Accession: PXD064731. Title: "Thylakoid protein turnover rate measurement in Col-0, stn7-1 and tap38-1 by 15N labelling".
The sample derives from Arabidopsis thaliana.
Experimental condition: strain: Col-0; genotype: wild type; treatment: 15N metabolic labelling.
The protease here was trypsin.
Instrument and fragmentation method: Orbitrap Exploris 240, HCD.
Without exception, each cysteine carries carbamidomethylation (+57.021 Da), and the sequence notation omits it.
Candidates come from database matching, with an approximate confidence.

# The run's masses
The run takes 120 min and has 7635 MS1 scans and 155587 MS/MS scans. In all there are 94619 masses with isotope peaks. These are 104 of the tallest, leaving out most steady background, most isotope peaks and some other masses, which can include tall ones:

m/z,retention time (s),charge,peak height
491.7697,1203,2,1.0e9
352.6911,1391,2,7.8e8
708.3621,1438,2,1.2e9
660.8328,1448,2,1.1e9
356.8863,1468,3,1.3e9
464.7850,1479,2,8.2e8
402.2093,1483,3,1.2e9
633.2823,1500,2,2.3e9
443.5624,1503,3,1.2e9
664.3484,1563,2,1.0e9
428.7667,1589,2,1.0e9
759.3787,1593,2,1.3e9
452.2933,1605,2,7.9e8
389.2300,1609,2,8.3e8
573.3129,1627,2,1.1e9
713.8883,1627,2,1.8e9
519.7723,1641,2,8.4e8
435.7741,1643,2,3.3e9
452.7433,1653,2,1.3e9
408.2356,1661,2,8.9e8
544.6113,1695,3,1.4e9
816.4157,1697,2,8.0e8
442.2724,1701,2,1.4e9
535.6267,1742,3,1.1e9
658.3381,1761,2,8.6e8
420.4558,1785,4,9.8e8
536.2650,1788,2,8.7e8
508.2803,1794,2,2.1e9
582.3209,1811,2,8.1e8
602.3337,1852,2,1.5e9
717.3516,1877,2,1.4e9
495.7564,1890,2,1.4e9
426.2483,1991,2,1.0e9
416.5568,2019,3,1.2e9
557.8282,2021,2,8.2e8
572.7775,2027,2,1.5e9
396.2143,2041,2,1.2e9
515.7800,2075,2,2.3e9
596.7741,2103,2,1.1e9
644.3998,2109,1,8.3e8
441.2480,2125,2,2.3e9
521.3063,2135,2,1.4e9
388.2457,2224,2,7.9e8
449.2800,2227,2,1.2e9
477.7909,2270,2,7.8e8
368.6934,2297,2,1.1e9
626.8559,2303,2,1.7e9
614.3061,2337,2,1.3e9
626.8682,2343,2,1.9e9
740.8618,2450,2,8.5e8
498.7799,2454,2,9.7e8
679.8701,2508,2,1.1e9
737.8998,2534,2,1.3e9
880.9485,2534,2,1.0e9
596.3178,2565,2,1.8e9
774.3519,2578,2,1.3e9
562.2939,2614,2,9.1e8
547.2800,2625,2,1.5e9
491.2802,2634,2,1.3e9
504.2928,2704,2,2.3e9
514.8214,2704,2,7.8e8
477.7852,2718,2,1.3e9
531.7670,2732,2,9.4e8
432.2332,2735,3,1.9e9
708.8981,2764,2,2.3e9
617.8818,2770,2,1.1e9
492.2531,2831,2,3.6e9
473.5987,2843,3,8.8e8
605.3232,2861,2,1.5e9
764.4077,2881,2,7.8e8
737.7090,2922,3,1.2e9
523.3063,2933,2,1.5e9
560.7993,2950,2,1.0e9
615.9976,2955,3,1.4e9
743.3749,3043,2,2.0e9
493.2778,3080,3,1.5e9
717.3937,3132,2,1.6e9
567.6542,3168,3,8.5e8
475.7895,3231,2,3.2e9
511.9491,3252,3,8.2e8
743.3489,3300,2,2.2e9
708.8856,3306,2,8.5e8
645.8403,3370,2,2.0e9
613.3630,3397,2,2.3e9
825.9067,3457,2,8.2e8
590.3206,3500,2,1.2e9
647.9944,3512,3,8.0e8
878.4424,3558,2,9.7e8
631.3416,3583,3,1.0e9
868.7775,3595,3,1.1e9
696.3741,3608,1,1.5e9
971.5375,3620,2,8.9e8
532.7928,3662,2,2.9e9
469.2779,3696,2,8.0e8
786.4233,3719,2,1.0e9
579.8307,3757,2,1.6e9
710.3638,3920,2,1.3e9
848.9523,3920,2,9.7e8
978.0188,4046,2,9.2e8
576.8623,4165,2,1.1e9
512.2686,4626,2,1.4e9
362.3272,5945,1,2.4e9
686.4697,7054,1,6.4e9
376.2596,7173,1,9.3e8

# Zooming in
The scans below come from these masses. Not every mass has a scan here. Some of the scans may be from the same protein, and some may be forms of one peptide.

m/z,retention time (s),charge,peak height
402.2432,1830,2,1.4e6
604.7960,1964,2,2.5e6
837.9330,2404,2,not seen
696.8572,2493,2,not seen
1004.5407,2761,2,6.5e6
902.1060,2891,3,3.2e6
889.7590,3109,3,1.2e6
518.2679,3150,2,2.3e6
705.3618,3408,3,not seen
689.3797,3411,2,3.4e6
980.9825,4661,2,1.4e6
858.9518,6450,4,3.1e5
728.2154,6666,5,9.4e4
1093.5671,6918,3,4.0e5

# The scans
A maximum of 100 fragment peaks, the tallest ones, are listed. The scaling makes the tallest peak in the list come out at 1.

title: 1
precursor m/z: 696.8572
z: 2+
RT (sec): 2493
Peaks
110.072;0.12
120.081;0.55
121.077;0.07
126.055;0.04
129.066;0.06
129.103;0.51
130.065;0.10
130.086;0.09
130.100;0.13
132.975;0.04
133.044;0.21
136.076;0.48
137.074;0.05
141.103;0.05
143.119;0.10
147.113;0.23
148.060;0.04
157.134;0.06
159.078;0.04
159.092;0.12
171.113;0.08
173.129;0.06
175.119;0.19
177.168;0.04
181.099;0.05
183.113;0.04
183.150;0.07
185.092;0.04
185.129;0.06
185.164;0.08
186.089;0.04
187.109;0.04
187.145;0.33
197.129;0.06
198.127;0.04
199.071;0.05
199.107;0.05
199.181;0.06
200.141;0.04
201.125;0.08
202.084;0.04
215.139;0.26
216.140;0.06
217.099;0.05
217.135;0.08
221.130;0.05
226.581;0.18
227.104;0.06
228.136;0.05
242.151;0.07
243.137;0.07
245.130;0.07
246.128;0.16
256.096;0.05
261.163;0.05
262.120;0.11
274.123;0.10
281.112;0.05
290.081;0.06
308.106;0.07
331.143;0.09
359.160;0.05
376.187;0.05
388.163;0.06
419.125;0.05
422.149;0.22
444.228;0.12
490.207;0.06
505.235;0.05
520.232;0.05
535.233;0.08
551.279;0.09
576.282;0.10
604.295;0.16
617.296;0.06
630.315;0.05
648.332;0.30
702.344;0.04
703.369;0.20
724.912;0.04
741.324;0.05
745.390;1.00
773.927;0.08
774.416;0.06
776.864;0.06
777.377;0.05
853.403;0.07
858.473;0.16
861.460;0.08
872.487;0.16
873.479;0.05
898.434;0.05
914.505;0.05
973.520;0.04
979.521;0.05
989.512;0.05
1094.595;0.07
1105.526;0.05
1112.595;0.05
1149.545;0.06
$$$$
What each peak is: 120.081: F immonium, 129.103: y1-H2O, 130.086: y1-NH3, 133.044: C(cam) immonium, 136.076: Y immonium, 147.113: y1, 262.120: b2, 388.163: int. NCL, 422.149: b3, 535.233: b4, 551.279: y5, 630.315: b5-H2O, 648.332: y6, 745.390: y7, 858.473: y8
ID: FNCLIPPPSGYK (fairly high)
Source protein: Probable methyltransferase PMT8 (At1g04430, Q940J9)

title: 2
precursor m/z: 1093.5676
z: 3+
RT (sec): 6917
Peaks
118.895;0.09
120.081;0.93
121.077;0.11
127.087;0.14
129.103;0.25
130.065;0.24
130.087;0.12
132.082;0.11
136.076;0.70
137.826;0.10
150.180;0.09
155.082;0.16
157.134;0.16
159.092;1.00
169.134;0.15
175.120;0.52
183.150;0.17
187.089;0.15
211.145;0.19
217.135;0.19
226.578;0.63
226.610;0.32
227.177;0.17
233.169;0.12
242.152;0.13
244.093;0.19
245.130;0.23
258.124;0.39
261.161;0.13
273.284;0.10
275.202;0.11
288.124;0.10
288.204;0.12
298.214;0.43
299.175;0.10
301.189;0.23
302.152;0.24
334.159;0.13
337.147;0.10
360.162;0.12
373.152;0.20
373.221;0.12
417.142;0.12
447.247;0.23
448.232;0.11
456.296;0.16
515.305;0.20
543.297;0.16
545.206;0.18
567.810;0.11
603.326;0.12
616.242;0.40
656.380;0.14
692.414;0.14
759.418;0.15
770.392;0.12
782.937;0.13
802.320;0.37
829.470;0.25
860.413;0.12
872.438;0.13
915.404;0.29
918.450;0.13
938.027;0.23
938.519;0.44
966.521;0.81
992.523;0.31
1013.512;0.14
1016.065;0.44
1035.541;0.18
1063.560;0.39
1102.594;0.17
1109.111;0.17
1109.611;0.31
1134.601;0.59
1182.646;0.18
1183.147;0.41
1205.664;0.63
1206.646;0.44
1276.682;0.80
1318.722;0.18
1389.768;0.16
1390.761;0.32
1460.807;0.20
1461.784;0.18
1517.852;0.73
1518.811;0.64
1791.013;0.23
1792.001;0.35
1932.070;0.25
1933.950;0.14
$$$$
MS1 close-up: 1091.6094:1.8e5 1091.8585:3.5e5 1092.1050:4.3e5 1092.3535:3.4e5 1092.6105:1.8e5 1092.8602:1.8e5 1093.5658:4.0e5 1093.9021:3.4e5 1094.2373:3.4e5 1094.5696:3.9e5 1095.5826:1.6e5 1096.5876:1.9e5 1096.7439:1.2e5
What each peak is: 120.081: F immonium, 127.087: int. GP-CO, 136.076: Y immonium, 155.082: int. GP, 159.092: W immonium, 175.120: y1, 217.135: int. PF-CO, 227.177: int. IL, 242.152: int. LGA, 244.093: int. DQ, 245.130: int. PF, 258.124: b2, 261.161: int. IF, 288.204: y2, 302.152: int. GPF, 334.159: int. FW, 373.152: b3, 417.142: int. WDD, 545.206: int. WDDQ, 567.810: y9++, 603.326: y10++, 616.242: b5, 692.414: y5, 759.418: y14++, 802.320: b6, 829.470: y6, 915.404: b7, 938.027: y17++, 966.521: y18++, 992.523: y7, 1016.065: y19++, 1063.560: y8, 1109.111: y20++, 1109.611: y20++ M+1, 1134.601: y9, 1182.646: y21++, 1183.147: y21++ M+1, 1205.664: y10, 1276.682: y11, 1389.768: y12, 1460.807: y13, 1517.852: y14, 1932.070: y18
ID: AWDDQWIFWVGPFLGALAAAAYHQYILR (high)
Source protein: Aquaporin PIP2-7 (PIP2-7, P93004)

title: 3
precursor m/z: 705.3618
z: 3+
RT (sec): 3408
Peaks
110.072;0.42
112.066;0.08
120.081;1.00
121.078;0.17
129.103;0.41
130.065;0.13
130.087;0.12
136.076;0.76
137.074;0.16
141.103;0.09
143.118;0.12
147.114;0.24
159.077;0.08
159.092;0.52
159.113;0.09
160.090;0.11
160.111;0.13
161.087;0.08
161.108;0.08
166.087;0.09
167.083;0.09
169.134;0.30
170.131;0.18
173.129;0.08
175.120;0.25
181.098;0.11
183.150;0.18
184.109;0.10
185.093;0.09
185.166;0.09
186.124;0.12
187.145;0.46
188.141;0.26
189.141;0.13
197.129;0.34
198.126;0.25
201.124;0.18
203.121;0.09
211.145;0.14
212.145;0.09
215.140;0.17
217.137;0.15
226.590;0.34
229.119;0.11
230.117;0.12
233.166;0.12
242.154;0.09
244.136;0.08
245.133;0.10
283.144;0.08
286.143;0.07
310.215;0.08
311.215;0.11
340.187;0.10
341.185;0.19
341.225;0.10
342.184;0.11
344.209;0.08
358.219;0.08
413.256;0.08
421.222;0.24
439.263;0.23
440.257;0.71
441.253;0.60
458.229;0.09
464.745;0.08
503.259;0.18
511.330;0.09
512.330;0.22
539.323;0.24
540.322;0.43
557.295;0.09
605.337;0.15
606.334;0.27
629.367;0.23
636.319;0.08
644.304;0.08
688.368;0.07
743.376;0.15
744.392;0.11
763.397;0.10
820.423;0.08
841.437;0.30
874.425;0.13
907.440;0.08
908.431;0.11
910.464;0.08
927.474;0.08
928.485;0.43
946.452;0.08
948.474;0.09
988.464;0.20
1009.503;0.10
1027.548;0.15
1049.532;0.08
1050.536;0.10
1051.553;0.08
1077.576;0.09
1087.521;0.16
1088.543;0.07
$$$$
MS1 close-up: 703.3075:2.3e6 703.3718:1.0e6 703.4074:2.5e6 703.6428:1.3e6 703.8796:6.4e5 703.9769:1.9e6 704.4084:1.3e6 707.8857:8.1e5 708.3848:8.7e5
What each peak is: 129.103: y1-H2O, 130.087: y1-NH3, 147.114: y1, 159.092: W immonium, 244.136: b2, 421.222: y8++, 458.229: b4, 464.745: y9++, 629.367: y6, 644.304: b5, 743.376: b6, 744.392: y7, 820.423: y15-NH3++, 841.437: y8, 874.425: b7, 910.464: y9-H2O, 927.474: y17-NH3++, 928.485: y9, 988.464: b8, 1027.548: y10, 1087.521: b9
ID: DKDVWVMNVVSPDGPNTLK (high)
Source protein: Probable methyltransferase PMT8 (At1g04430, Q940J9)

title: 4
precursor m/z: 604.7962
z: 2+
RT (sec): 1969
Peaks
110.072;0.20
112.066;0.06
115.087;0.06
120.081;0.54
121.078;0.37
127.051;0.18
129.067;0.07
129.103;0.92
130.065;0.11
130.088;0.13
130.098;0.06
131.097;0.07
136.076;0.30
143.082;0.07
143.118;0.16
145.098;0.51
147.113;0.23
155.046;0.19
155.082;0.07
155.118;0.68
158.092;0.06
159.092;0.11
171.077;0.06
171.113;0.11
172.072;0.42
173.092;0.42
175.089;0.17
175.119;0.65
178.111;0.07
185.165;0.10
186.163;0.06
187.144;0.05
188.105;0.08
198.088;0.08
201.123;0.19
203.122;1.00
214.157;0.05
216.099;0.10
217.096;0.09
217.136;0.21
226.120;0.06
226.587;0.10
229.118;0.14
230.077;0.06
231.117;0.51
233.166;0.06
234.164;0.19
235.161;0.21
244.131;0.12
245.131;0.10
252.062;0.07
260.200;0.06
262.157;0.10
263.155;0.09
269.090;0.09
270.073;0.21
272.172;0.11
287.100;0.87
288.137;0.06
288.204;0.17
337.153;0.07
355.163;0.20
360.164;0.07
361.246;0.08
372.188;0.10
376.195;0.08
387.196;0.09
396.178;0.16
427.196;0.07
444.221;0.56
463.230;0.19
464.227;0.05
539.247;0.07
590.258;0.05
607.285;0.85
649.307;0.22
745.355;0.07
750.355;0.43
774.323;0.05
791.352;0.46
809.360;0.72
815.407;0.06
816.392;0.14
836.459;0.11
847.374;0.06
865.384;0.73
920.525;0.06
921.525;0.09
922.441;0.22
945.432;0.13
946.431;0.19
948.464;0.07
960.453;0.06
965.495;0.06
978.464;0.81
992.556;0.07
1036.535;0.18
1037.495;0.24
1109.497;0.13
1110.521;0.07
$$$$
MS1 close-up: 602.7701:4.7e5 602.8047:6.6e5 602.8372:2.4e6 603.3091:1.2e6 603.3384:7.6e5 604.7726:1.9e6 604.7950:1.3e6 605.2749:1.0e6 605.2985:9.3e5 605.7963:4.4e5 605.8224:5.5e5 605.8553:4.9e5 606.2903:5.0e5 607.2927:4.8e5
What each peak is: 158.092: y1-NH3, 159.092: W immonium, 175.119: y1, 203.122: a2, 231.117: b2, 376.195: y3, 463.230: y4, 649.307: y5, 750.355: y6, 847.374: y7-H2O, 865.384: y7, 960.453: y8-H2O, 978.464: y8, 1109.497: y9
ID: VMIDTWSSNR (high)
Source protein: At5g45170 (At5g45170, Q6NMA9)
Probable co-eluting peptide: TAAENDFVTLK/2 at m/z 604.81, with 147.113: y1, 173.092: b2, 244.131: b3, 361.246: y3, 965.495: y8, 1036.535: y9

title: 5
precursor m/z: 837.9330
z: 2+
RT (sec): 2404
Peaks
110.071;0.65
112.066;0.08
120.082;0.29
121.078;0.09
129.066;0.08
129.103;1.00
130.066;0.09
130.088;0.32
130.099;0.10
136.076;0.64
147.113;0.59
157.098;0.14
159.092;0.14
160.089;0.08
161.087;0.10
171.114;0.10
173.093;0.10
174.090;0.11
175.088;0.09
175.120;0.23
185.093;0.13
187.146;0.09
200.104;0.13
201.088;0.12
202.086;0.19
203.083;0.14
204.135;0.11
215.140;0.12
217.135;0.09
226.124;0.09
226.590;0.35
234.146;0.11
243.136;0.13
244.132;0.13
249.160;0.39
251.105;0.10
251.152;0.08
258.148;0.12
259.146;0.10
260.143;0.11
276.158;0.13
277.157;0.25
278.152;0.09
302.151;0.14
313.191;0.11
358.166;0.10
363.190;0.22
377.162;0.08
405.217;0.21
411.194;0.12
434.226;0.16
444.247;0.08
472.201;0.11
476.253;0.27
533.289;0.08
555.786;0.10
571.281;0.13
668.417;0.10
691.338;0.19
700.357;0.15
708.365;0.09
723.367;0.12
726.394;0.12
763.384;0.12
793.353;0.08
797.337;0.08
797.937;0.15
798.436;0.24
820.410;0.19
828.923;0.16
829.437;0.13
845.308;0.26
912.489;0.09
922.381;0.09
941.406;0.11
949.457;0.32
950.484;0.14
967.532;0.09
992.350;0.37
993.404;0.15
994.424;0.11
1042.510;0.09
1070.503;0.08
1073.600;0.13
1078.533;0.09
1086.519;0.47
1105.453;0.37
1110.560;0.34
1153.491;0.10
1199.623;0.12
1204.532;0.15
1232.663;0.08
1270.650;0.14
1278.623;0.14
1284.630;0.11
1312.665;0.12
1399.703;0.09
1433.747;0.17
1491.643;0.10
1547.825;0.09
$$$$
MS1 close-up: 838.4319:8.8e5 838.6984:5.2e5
What each peak is: 110.071: H immonium, 129.103: y1-H2O, 130.088: y1-NH3, 136.076: Y immonium, 147.113: y1, 159.092: W immonium, 249.160: a2, 258.148: y2-H2O, 259.146: b2-H2O, 276.158: y2, 277.157: b2, 363.190: y3, 405.217: b3, 434.226: y4, 476.253: b4, 533.289: y5, 691.338: b12-H2O++, 700.357: b12++, 726.394: b6, 763.384: y7, 828.923: prec-H2O++, 912.489: b7, 949.457: y8, 1086.519: y9, 1199.623: y10, 1270.650: y11, 1312.665: b11, 1399.703: b12
ID: YLQALHWETVASEK (high)
Source protein: Probable methyltransferase PMT8 (At1g04430, Q940J9)

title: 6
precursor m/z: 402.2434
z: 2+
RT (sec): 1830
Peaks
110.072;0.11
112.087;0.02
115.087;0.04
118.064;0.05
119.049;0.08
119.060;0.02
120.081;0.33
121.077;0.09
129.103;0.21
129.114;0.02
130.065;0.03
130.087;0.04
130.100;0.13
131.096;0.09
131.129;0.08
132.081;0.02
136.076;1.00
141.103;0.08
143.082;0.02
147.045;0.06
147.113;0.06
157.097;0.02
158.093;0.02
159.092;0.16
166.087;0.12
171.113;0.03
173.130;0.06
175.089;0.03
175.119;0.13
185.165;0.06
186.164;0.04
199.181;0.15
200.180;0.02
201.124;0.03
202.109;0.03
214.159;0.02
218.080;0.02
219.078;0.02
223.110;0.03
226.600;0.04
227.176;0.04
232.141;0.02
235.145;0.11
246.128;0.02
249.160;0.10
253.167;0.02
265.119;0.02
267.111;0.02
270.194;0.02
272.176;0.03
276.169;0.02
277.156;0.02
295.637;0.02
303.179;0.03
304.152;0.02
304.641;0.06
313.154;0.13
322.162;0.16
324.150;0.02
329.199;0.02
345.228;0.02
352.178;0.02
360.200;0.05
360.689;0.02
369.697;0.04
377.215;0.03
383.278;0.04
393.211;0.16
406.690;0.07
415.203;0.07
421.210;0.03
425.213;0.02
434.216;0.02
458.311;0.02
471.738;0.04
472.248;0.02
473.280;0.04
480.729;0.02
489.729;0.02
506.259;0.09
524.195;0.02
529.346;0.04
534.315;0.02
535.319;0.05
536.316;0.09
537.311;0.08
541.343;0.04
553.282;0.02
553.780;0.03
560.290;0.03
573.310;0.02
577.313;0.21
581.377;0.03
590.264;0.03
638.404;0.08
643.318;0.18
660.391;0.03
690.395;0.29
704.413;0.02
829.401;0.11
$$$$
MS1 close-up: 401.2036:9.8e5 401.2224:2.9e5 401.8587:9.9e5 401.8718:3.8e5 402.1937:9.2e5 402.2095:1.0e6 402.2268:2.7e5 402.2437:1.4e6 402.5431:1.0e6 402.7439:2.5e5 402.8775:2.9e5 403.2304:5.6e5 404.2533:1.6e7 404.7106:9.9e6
What each peak is: 112.087: R-NH3 immonium, 120.081: F immonium, 129.114: R immonium, 166.087: y1, 199.181: a2, 223.110: y2, 227.176: b2, 383.278: b3, 421.210: y4, 560.290: y5-NH3, 577.313: y5, 581.377: b5, 638.404: b6, 690.395: y6
ID: ILRPTGF (high)
Source protein: Probable methyltransferase PMT8 (At1g04430, Q940J9)

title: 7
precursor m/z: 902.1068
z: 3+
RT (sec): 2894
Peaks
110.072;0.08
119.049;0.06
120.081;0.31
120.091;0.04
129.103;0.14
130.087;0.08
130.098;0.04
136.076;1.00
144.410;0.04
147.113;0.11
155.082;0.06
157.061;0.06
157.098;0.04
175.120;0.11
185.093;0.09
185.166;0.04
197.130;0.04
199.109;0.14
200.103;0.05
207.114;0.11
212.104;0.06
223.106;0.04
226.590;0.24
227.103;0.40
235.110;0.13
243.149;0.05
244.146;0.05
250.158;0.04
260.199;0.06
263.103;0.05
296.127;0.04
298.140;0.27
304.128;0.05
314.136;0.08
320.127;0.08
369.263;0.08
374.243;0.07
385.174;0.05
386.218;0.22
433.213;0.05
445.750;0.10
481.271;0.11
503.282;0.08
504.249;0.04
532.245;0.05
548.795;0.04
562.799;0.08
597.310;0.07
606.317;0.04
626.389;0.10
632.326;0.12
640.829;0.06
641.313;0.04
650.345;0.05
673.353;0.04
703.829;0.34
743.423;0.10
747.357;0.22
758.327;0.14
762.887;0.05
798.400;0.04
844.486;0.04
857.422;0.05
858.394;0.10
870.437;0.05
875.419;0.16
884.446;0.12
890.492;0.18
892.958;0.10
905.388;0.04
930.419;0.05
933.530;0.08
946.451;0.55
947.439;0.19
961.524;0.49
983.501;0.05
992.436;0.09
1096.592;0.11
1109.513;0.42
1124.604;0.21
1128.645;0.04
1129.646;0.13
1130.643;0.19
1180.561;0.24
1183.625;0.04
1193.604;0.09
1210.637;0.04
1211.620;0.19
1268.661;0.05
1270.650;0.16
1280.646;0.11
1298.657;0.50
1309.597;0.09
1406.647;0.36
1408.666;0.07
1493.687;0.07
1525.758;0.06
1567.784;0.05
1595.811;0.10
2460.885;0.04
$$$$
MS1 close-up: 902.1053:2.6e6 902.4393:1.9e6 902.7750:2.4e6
What each peak is: 120.081: F immonium, 129.103: y1-H2O, 130.087: y1-NH3, 136.076: Y immonium, 147.113: y1, 155.082: int. PG, 157.098: int. SP-CO, 185.093: int. SP, 185.166: a2, 199.109: int. PE-CO, 200.103: int. AQ, 207.114: int. AY-CO, 212.104: int. PGG, 227.103: int. PE, 235.110: int. AY, 260.199: y2, 296.127: int. SPE-H2O, 298.140: int. PEA, 314.136: int. SPE, 369.263: b3, 374.243: y3, 385.174: int. SPEA, 445.750: b8++, 481.271: b9++, 503.282: y4, 532.245: int. PEAYA, 562.799: b10++, 597.310: b11-H2O++, 606.317: b11++, 632.326: y5, 640.829: b12-H2O++, 641.313: b12-NH3++, 703.829: y12++, 743.423: b7, 747.357: y6, 762.887: b14++, 798.400: b15++, 858.394: y7-NH3, 875.419: y7, 890.492: b8, 933.530: a9, 946.451: y8, 961.524: b9, 1096.592: a10, 1109.513: y9, 1124.604: b10, 1180.561: y10, 1183.625: a11, 1193.604: b11-H2O, 1211.620: b11, 1280.646: b12-H2O, 1298.657: b12, 1309.597: y11, 1406.647: y12, 1493.687: y13, 1595.811: b15
ID: VLRPGGYFAYSSPEAYAQDEENLK (high)
Source protein: Probable methyltransferase PMT8 (At1g04430, Q940J9)

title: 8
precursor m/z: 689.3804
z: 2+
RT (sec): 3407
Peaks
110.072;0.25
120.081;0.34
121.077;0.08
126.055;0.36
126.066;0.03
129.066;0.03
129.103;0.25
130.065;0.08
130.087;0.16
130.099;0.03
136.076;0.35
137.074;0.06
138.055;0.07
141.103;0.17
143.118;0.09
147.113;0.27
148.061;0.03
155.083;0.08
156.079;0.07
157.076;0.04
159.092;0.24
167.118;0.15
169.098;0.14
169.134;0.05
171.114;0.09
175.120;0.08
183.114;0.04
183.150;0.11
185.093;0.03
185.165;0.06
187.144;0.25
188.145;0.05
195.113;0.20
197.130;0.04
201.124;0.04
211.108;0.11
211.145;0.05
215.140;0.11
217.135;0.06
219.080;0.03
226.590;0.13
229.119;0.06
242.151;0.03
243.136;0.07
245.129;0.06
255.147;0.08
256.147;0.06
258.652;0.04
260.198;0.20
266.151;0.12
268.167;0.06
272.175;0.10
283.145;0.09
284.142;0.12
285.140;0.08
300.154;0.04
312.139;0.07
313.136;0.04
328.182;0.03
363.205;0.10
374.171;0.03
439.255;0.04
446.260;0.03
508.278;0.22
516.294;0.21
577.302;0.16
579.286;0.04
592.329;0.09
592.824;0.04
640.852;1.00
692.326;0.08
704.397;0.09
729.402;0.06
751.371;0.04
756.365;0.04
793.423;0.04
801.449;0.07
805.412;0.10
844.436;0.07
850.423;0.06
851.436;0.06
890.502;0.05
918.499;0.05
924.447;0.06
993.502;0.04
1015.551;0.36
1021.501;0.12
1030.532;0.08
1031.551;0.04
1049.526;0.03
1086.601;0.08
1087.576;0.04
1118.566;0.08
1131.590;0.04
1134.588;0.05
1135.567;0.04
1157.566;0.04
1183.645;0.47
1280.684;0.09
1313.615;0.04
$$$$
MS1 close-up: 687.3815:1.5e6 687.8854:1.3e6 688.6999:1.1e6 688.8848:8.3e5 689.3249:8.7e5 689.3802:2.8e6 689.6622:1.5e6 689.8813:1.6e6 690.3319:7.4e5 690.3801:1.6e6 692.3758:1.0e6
What each peak is: 129.103: y1-H2O, 130.087: y1-NH3, 147.113: y1, 167.118: a2, 195.113: b2, 260.198: y2, 266.151: int. PPA, 300.154: int. GEL, 363.205: b4, 439.255: int. PLLD, 446.260: y4, 508.278: y9++, 577.302: y5, 592.329: y11++, 640.852: y12++, 692.326: y6, 801.449: b8, 805.412: y7, 918.499: y8, 1015.551: y9, 1086.601: y10, 1118.566: b11, 1183.645: y11, 1280.684: y12
ID: PPPAPLLDMGELK (high)
Source protein: Aquaporin PIP2-7 (PIP2-7, P93004)

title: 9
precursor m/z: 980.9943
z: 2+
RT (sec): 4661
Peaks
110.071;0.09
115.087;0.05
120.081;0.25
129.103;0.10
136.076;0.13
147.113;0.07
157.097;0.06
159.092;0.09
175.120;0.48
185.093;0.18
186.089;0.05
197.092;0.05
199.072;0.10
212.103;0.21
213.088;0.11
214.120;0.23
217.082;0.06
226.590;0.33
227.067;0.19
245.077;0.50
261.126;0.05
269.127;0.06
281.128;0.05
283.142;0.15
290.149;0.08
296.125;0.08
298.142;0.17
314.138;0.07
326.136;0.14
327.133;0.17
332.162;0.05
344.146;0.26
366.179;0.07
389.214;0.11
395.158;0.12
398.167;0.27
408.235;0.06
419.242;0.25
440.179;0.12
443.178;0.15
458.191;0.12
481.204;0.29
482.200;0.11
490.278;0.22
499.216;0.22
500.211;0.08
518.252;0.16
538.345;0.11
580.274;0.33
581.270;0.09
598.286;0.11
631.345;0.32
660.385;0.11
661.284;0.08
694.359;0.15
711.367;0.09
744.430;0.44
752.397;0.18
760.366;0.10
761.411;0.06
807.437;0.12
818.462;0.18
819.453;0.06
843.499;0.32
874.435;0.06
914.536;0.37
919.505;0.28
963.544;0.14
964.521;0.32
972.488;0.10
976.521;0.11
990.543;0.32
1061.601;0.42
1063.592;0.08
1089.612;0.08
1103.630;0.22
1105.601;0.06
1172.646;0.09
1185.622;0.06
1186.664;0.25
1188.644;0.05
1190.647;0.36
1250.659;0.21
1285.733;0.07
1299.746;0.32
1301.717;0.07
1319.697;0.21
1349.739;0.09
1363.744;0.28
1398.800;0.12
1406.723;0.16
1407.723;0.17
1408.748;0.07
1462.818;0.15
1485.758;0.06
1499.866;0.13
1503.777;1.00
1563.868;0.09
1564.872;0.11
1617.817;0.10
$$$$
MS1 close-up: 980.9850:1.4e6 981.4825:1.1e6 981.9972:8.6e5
What each peak is: 120.081: F immonium, 175.120: y1, 217.082: a2, 227.067: b2-H2O, 245.077: b2, 290.149: y2, 296.125: int. PSE-H2O, 314.138: int. PSE, 326.136: b3-H2O, 344.146: b3, 389.214: y3, 440.179: b4-H2O, 443.178: int. PSEE, 458.191: b4, 518.252: y4, 631.345: y5, 661.284: int. PSEEFA, 744.430: y6, 752.397: y13++, 843.499: y7, 914.536: y8, 1061.601: y9, 1172.646: y10-H2O, 1190.647: y10, 1319.697: y11, 1406.723: y12, 1407.723: y12 M+1, 1485.758: y13-H2O, 1503.777: y13, 1617.817: y14
ID: EDVNPSEEFAVILEVDR (fairly high)
Source protein: At5g45170 (At5g45170, Q6NMA9)

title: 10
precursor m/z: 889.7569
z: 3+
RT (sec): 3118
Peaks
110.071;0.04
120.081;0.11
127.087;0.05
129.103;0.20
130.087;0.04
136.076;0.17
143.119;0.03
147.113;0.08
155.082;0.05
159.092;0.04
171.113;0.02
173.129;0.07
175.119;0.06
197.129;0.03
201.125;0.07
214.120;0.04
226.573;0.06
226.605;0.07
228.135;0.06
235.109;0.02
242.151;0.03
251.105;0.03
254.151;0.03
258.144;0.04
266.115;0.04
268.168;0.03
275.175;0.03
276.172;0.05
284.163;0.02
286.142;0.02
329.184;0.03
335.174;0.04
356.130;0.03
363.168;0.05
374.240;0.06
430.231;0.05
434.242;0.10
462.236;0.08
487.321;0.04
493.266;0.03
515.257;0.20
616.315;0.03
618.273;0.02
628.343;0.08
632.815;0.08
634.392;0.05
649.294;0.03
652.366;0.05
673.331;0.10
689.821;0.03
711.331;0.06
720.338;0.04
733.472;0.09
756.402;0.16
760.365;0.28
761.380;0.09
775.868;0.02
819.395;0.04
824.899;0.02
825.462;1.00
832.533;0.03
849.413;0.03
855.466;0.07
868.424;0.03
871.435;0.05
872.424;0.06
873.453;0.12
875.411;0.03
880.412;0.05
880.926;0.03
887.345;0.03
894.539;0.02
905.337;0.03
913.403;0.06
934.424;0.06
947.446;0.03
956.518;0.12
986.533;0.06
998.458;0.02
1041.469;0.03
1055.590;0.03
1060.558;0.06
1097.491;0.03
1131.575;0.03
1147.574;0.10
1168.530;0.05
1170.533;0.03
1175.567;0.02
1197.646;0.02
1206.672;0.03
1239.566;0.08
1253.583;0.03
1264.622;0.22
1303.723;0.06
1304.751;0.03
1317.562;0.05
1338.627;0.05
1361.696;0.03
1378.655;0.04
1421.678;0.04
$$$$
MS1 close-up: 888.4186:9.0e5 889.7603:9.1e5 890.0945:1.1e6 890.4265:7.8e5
What each peak is: 120.081: F immonium, 129.103: y1-H2O, 130.087: y1-NH3, 147.113: y1, 214.120: b2, 258.144: y2-NH3, 275.175: y2, 374.240: y3, 487.321: y4, 618.273: b6, 634.392: y5, 733.472: y6, 832.533: y7, 1361.696: y12
ID: VNTSSELDQDSEDGENNVVFIVQK at M+1 (fairly high)
Source protein: Probable methyltransferase PMT8 (At1g04430, Q940J9)

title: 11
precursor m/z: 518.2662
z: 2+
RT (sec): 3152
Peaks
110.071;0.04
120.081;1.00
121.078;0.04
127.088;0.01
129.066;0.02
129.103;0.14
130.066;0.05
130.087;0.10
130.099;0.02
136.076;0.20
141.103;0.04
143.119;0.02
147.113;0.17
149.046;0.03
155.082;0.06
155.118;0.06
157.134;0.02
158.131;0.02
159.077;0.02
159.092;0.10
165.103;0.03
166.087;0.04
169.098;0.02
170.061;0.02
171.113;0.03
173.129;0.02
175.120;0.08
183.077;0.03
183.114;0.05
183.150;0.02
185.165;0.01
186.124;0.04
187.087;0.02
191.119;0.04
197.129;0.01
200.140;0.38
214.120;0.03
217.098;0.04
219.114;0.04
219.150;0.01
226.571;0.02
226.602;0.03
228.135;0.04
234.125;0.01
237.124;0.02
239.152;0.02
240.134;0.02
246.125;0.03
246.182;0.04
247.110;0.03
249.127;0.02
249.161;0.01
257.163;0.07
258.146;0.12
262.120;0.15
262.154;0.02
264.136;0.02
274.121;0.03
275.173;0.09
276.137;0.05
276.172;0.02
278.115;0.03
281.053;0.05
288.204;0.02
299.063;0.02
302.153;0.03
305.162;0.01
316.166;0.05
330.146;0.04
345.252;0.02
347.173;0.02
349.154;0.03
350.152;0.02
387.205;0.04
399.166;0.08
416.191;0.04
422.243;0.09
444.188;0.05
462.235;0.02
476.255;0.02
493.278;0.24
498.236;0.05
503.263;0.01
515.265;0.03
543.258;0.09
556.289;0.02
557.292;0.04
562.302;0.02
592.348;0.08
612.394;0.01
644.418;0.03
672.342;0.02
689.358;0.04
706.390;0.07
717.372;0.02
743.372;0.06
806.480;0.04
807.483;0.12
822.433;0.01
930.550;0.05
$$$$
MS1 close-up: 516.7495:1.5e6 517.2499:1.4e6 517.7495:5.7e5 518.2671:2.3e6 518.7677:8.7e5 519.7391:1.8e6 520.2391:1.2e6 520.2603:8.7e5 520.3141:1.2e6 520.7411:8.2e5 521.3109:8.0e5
What each peak is: 120.081: F immonium, 129.103: y1-H2O, 130.087: y1-NH3, 143.119: int. VA-CO, 147.113: y1, 155.082: a2, 171.113: int. VA, 183.077: b2, 186.124: int. NV-CO, 191.119: int. AF-CO, 214.120: int. NV, 219.114: int. AF, 234.125: int. FN-CO, 257.163: y2-H2O, 258.146: y2-NH3, 262.120: int. FN, 275.173: y2, 276.137: int. FQ, 302.153: a3, 330.146: b3, 347.173: int. AFQ, 422.243: y3, 444.188: b4, 476.255: y4-NH3, 493.278: y4, 515.265: a5, 543.258: b5, 592.348: y5, 689.358: y6-NH3, 706.390: y6
ID: (pyro)-QAFNVAFQK (high)
Source protein: At5g45170 (At5g45170, Q6NMA9)

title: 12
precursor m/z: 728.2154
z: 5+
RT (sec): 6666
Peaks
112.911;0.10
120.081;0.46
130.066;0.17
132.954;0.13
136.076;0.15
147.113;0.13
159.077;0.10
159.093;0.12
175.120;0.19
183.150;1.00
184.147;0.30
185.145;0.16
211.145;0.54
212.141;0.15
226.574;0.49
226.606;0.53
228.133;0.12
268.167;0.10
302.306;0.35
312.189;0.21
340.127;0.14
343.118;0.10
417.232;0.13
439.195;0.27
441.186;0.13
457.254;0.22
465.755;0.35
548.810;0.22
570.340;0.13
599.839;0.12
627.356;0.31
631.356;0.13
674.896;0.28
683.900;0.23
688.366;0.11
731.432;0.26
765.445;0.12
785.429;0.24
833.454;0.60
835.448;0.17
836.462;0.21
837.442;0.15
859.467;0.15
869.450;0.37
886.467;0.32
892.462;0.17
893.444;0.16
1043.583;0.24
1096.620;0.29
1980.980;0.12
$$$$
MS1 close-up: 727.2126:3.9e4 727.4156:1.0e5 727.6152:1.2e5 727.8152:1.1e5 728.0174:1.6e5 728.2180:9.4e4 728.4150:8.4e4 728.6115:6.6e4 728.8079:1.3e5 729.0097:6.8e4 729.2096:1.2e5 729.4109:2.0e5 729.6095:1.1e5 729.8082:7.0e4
What each peak is: 120.081: F immonium, 175.120: y1, 268.167: int. PIG, 340.127: b3, 417.232: b8++, 457.254: y4, 465.755: b9++, 548.810: y11++, 570.340: y5, 627.356: y6, 785.429: y8, 833.454: b8, 869.450: y9-NH3, 886.467: y9, 1043.583: b10, 1096.620: y11
ID: DSHIPVLAPLPIGFAVFMVHLATIPITGTGINPAR at M+1 (fairly high)
Source protein: Aquaporin PIP2-7 (PIP2-7, P93004)

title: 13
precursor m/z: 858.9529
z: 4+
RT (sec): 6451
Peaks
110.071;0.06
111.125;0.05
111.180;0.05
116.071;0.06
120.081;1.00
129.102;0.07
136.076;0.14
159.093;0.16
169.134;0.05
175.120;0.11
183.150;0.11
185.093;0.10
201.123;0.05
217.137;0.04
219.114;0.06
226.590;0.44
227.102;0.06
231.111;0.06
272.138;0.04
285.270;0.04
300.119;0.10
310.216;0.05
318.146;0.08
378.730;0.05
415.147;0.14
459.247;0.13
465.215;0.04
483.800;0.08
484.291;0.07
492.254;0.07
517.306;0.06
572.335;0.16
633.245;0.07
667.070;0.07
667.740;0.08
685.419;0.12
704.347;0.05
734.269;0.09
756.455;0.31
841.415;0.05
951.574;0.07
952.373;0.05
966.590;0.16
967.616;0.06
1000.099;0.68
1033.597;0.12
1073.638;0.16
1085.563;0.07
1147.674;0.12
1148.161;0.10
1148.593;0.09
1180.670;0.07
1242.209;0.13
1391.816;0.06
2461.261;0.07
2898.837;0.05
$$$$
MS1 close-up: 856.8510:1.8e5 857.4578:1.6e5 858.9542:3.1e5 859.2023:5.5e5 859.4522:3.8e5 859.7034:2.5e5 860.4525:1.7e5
What each peak is: 110.071: H immonium, 120.081: F immonium, 175.120: y1, 185.093: int. PS, 219.114: int. FA, 227.102: int. PE, 300.119: int. DPS, 310.216: int. PVI, 378.730: y6++, 415.147: int. DPSD, 459.247: y3, 483.800: y8++, 572.335: y4, 667.070: y17+++, 685.419: y5, 734.269: b7, 756.455: y6, 951.574: y16++, 952.373: b9, 966.590: y8, 1000.099: y17++, 1073.638: y18++
ID: GDPSDDFAFSTFFPELLRPVIDPIALIFHR (fairly high)
Source protein: Rhomboid-like protein 19 (RBL19, Q8LF05)

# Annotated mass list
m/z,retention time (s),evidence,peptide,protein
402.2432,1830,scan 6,ILRPTGF,At1g04430
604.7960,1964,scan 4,VMIDTWSSNR,At5g45170 (Q6NMA9)
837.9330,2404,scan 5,YLQALHWETVASEK,At1g04430
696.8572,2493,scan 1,FNCLIPPPSGYK,At1g04430
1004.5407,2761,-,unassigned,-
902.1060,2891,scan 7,VLRPGGYFAYSSPEAYAQDEENLK,At1g04430
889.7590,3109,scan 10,VNTSSELDQDSEDGENNVVFIVQK at M+1,At1g04430
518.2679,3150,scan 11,(pyro)-QAFNVAFQK,At5g45170 (Q6NMA9)
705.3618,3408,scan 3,DKDVWVMNVVSPDGPNTLK,At1g04430
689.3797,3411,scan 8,PPPAPLLDMGELK,PIP2-7
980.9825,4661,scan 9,EDVNPSEEFAVILEVDR,At5g45170 (Q6NMA9)
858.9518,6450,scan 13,GDPSDDFAFSTFFPELLRPVIDPIALIFHR,RBL19
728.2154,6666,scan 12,DSHIPVLAPLPIGFAVFMVHLATIPITGTGINPAR at M+1,PIP2-7
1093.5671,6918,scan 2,AWDDQWIFWVGPFLGALAAAAYHQYILR,PIP2-7

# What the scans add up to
- Scans 1, 3, 5, 6, 7 and 10: 6 peptides of Probable methyltransferase PMT8 (At1g04430, Q940J9). These scans cover residues 129-140, 306-329, 479-497, 551-557 and 573-610 of its 623 residues.
- Scans 2, 8 and 12: 3 peptides of Aquaporin PIP2-7 (PIP2-7, P93004). These scans cover residues 20-32, 190-224 and 237-264 of its 280 residues.
- Scans 4, 9 and 11: 3 peptides of At5g45170 (At5g45170, Q6NMA9). These scans cover residues 71-106 of its 372 residues.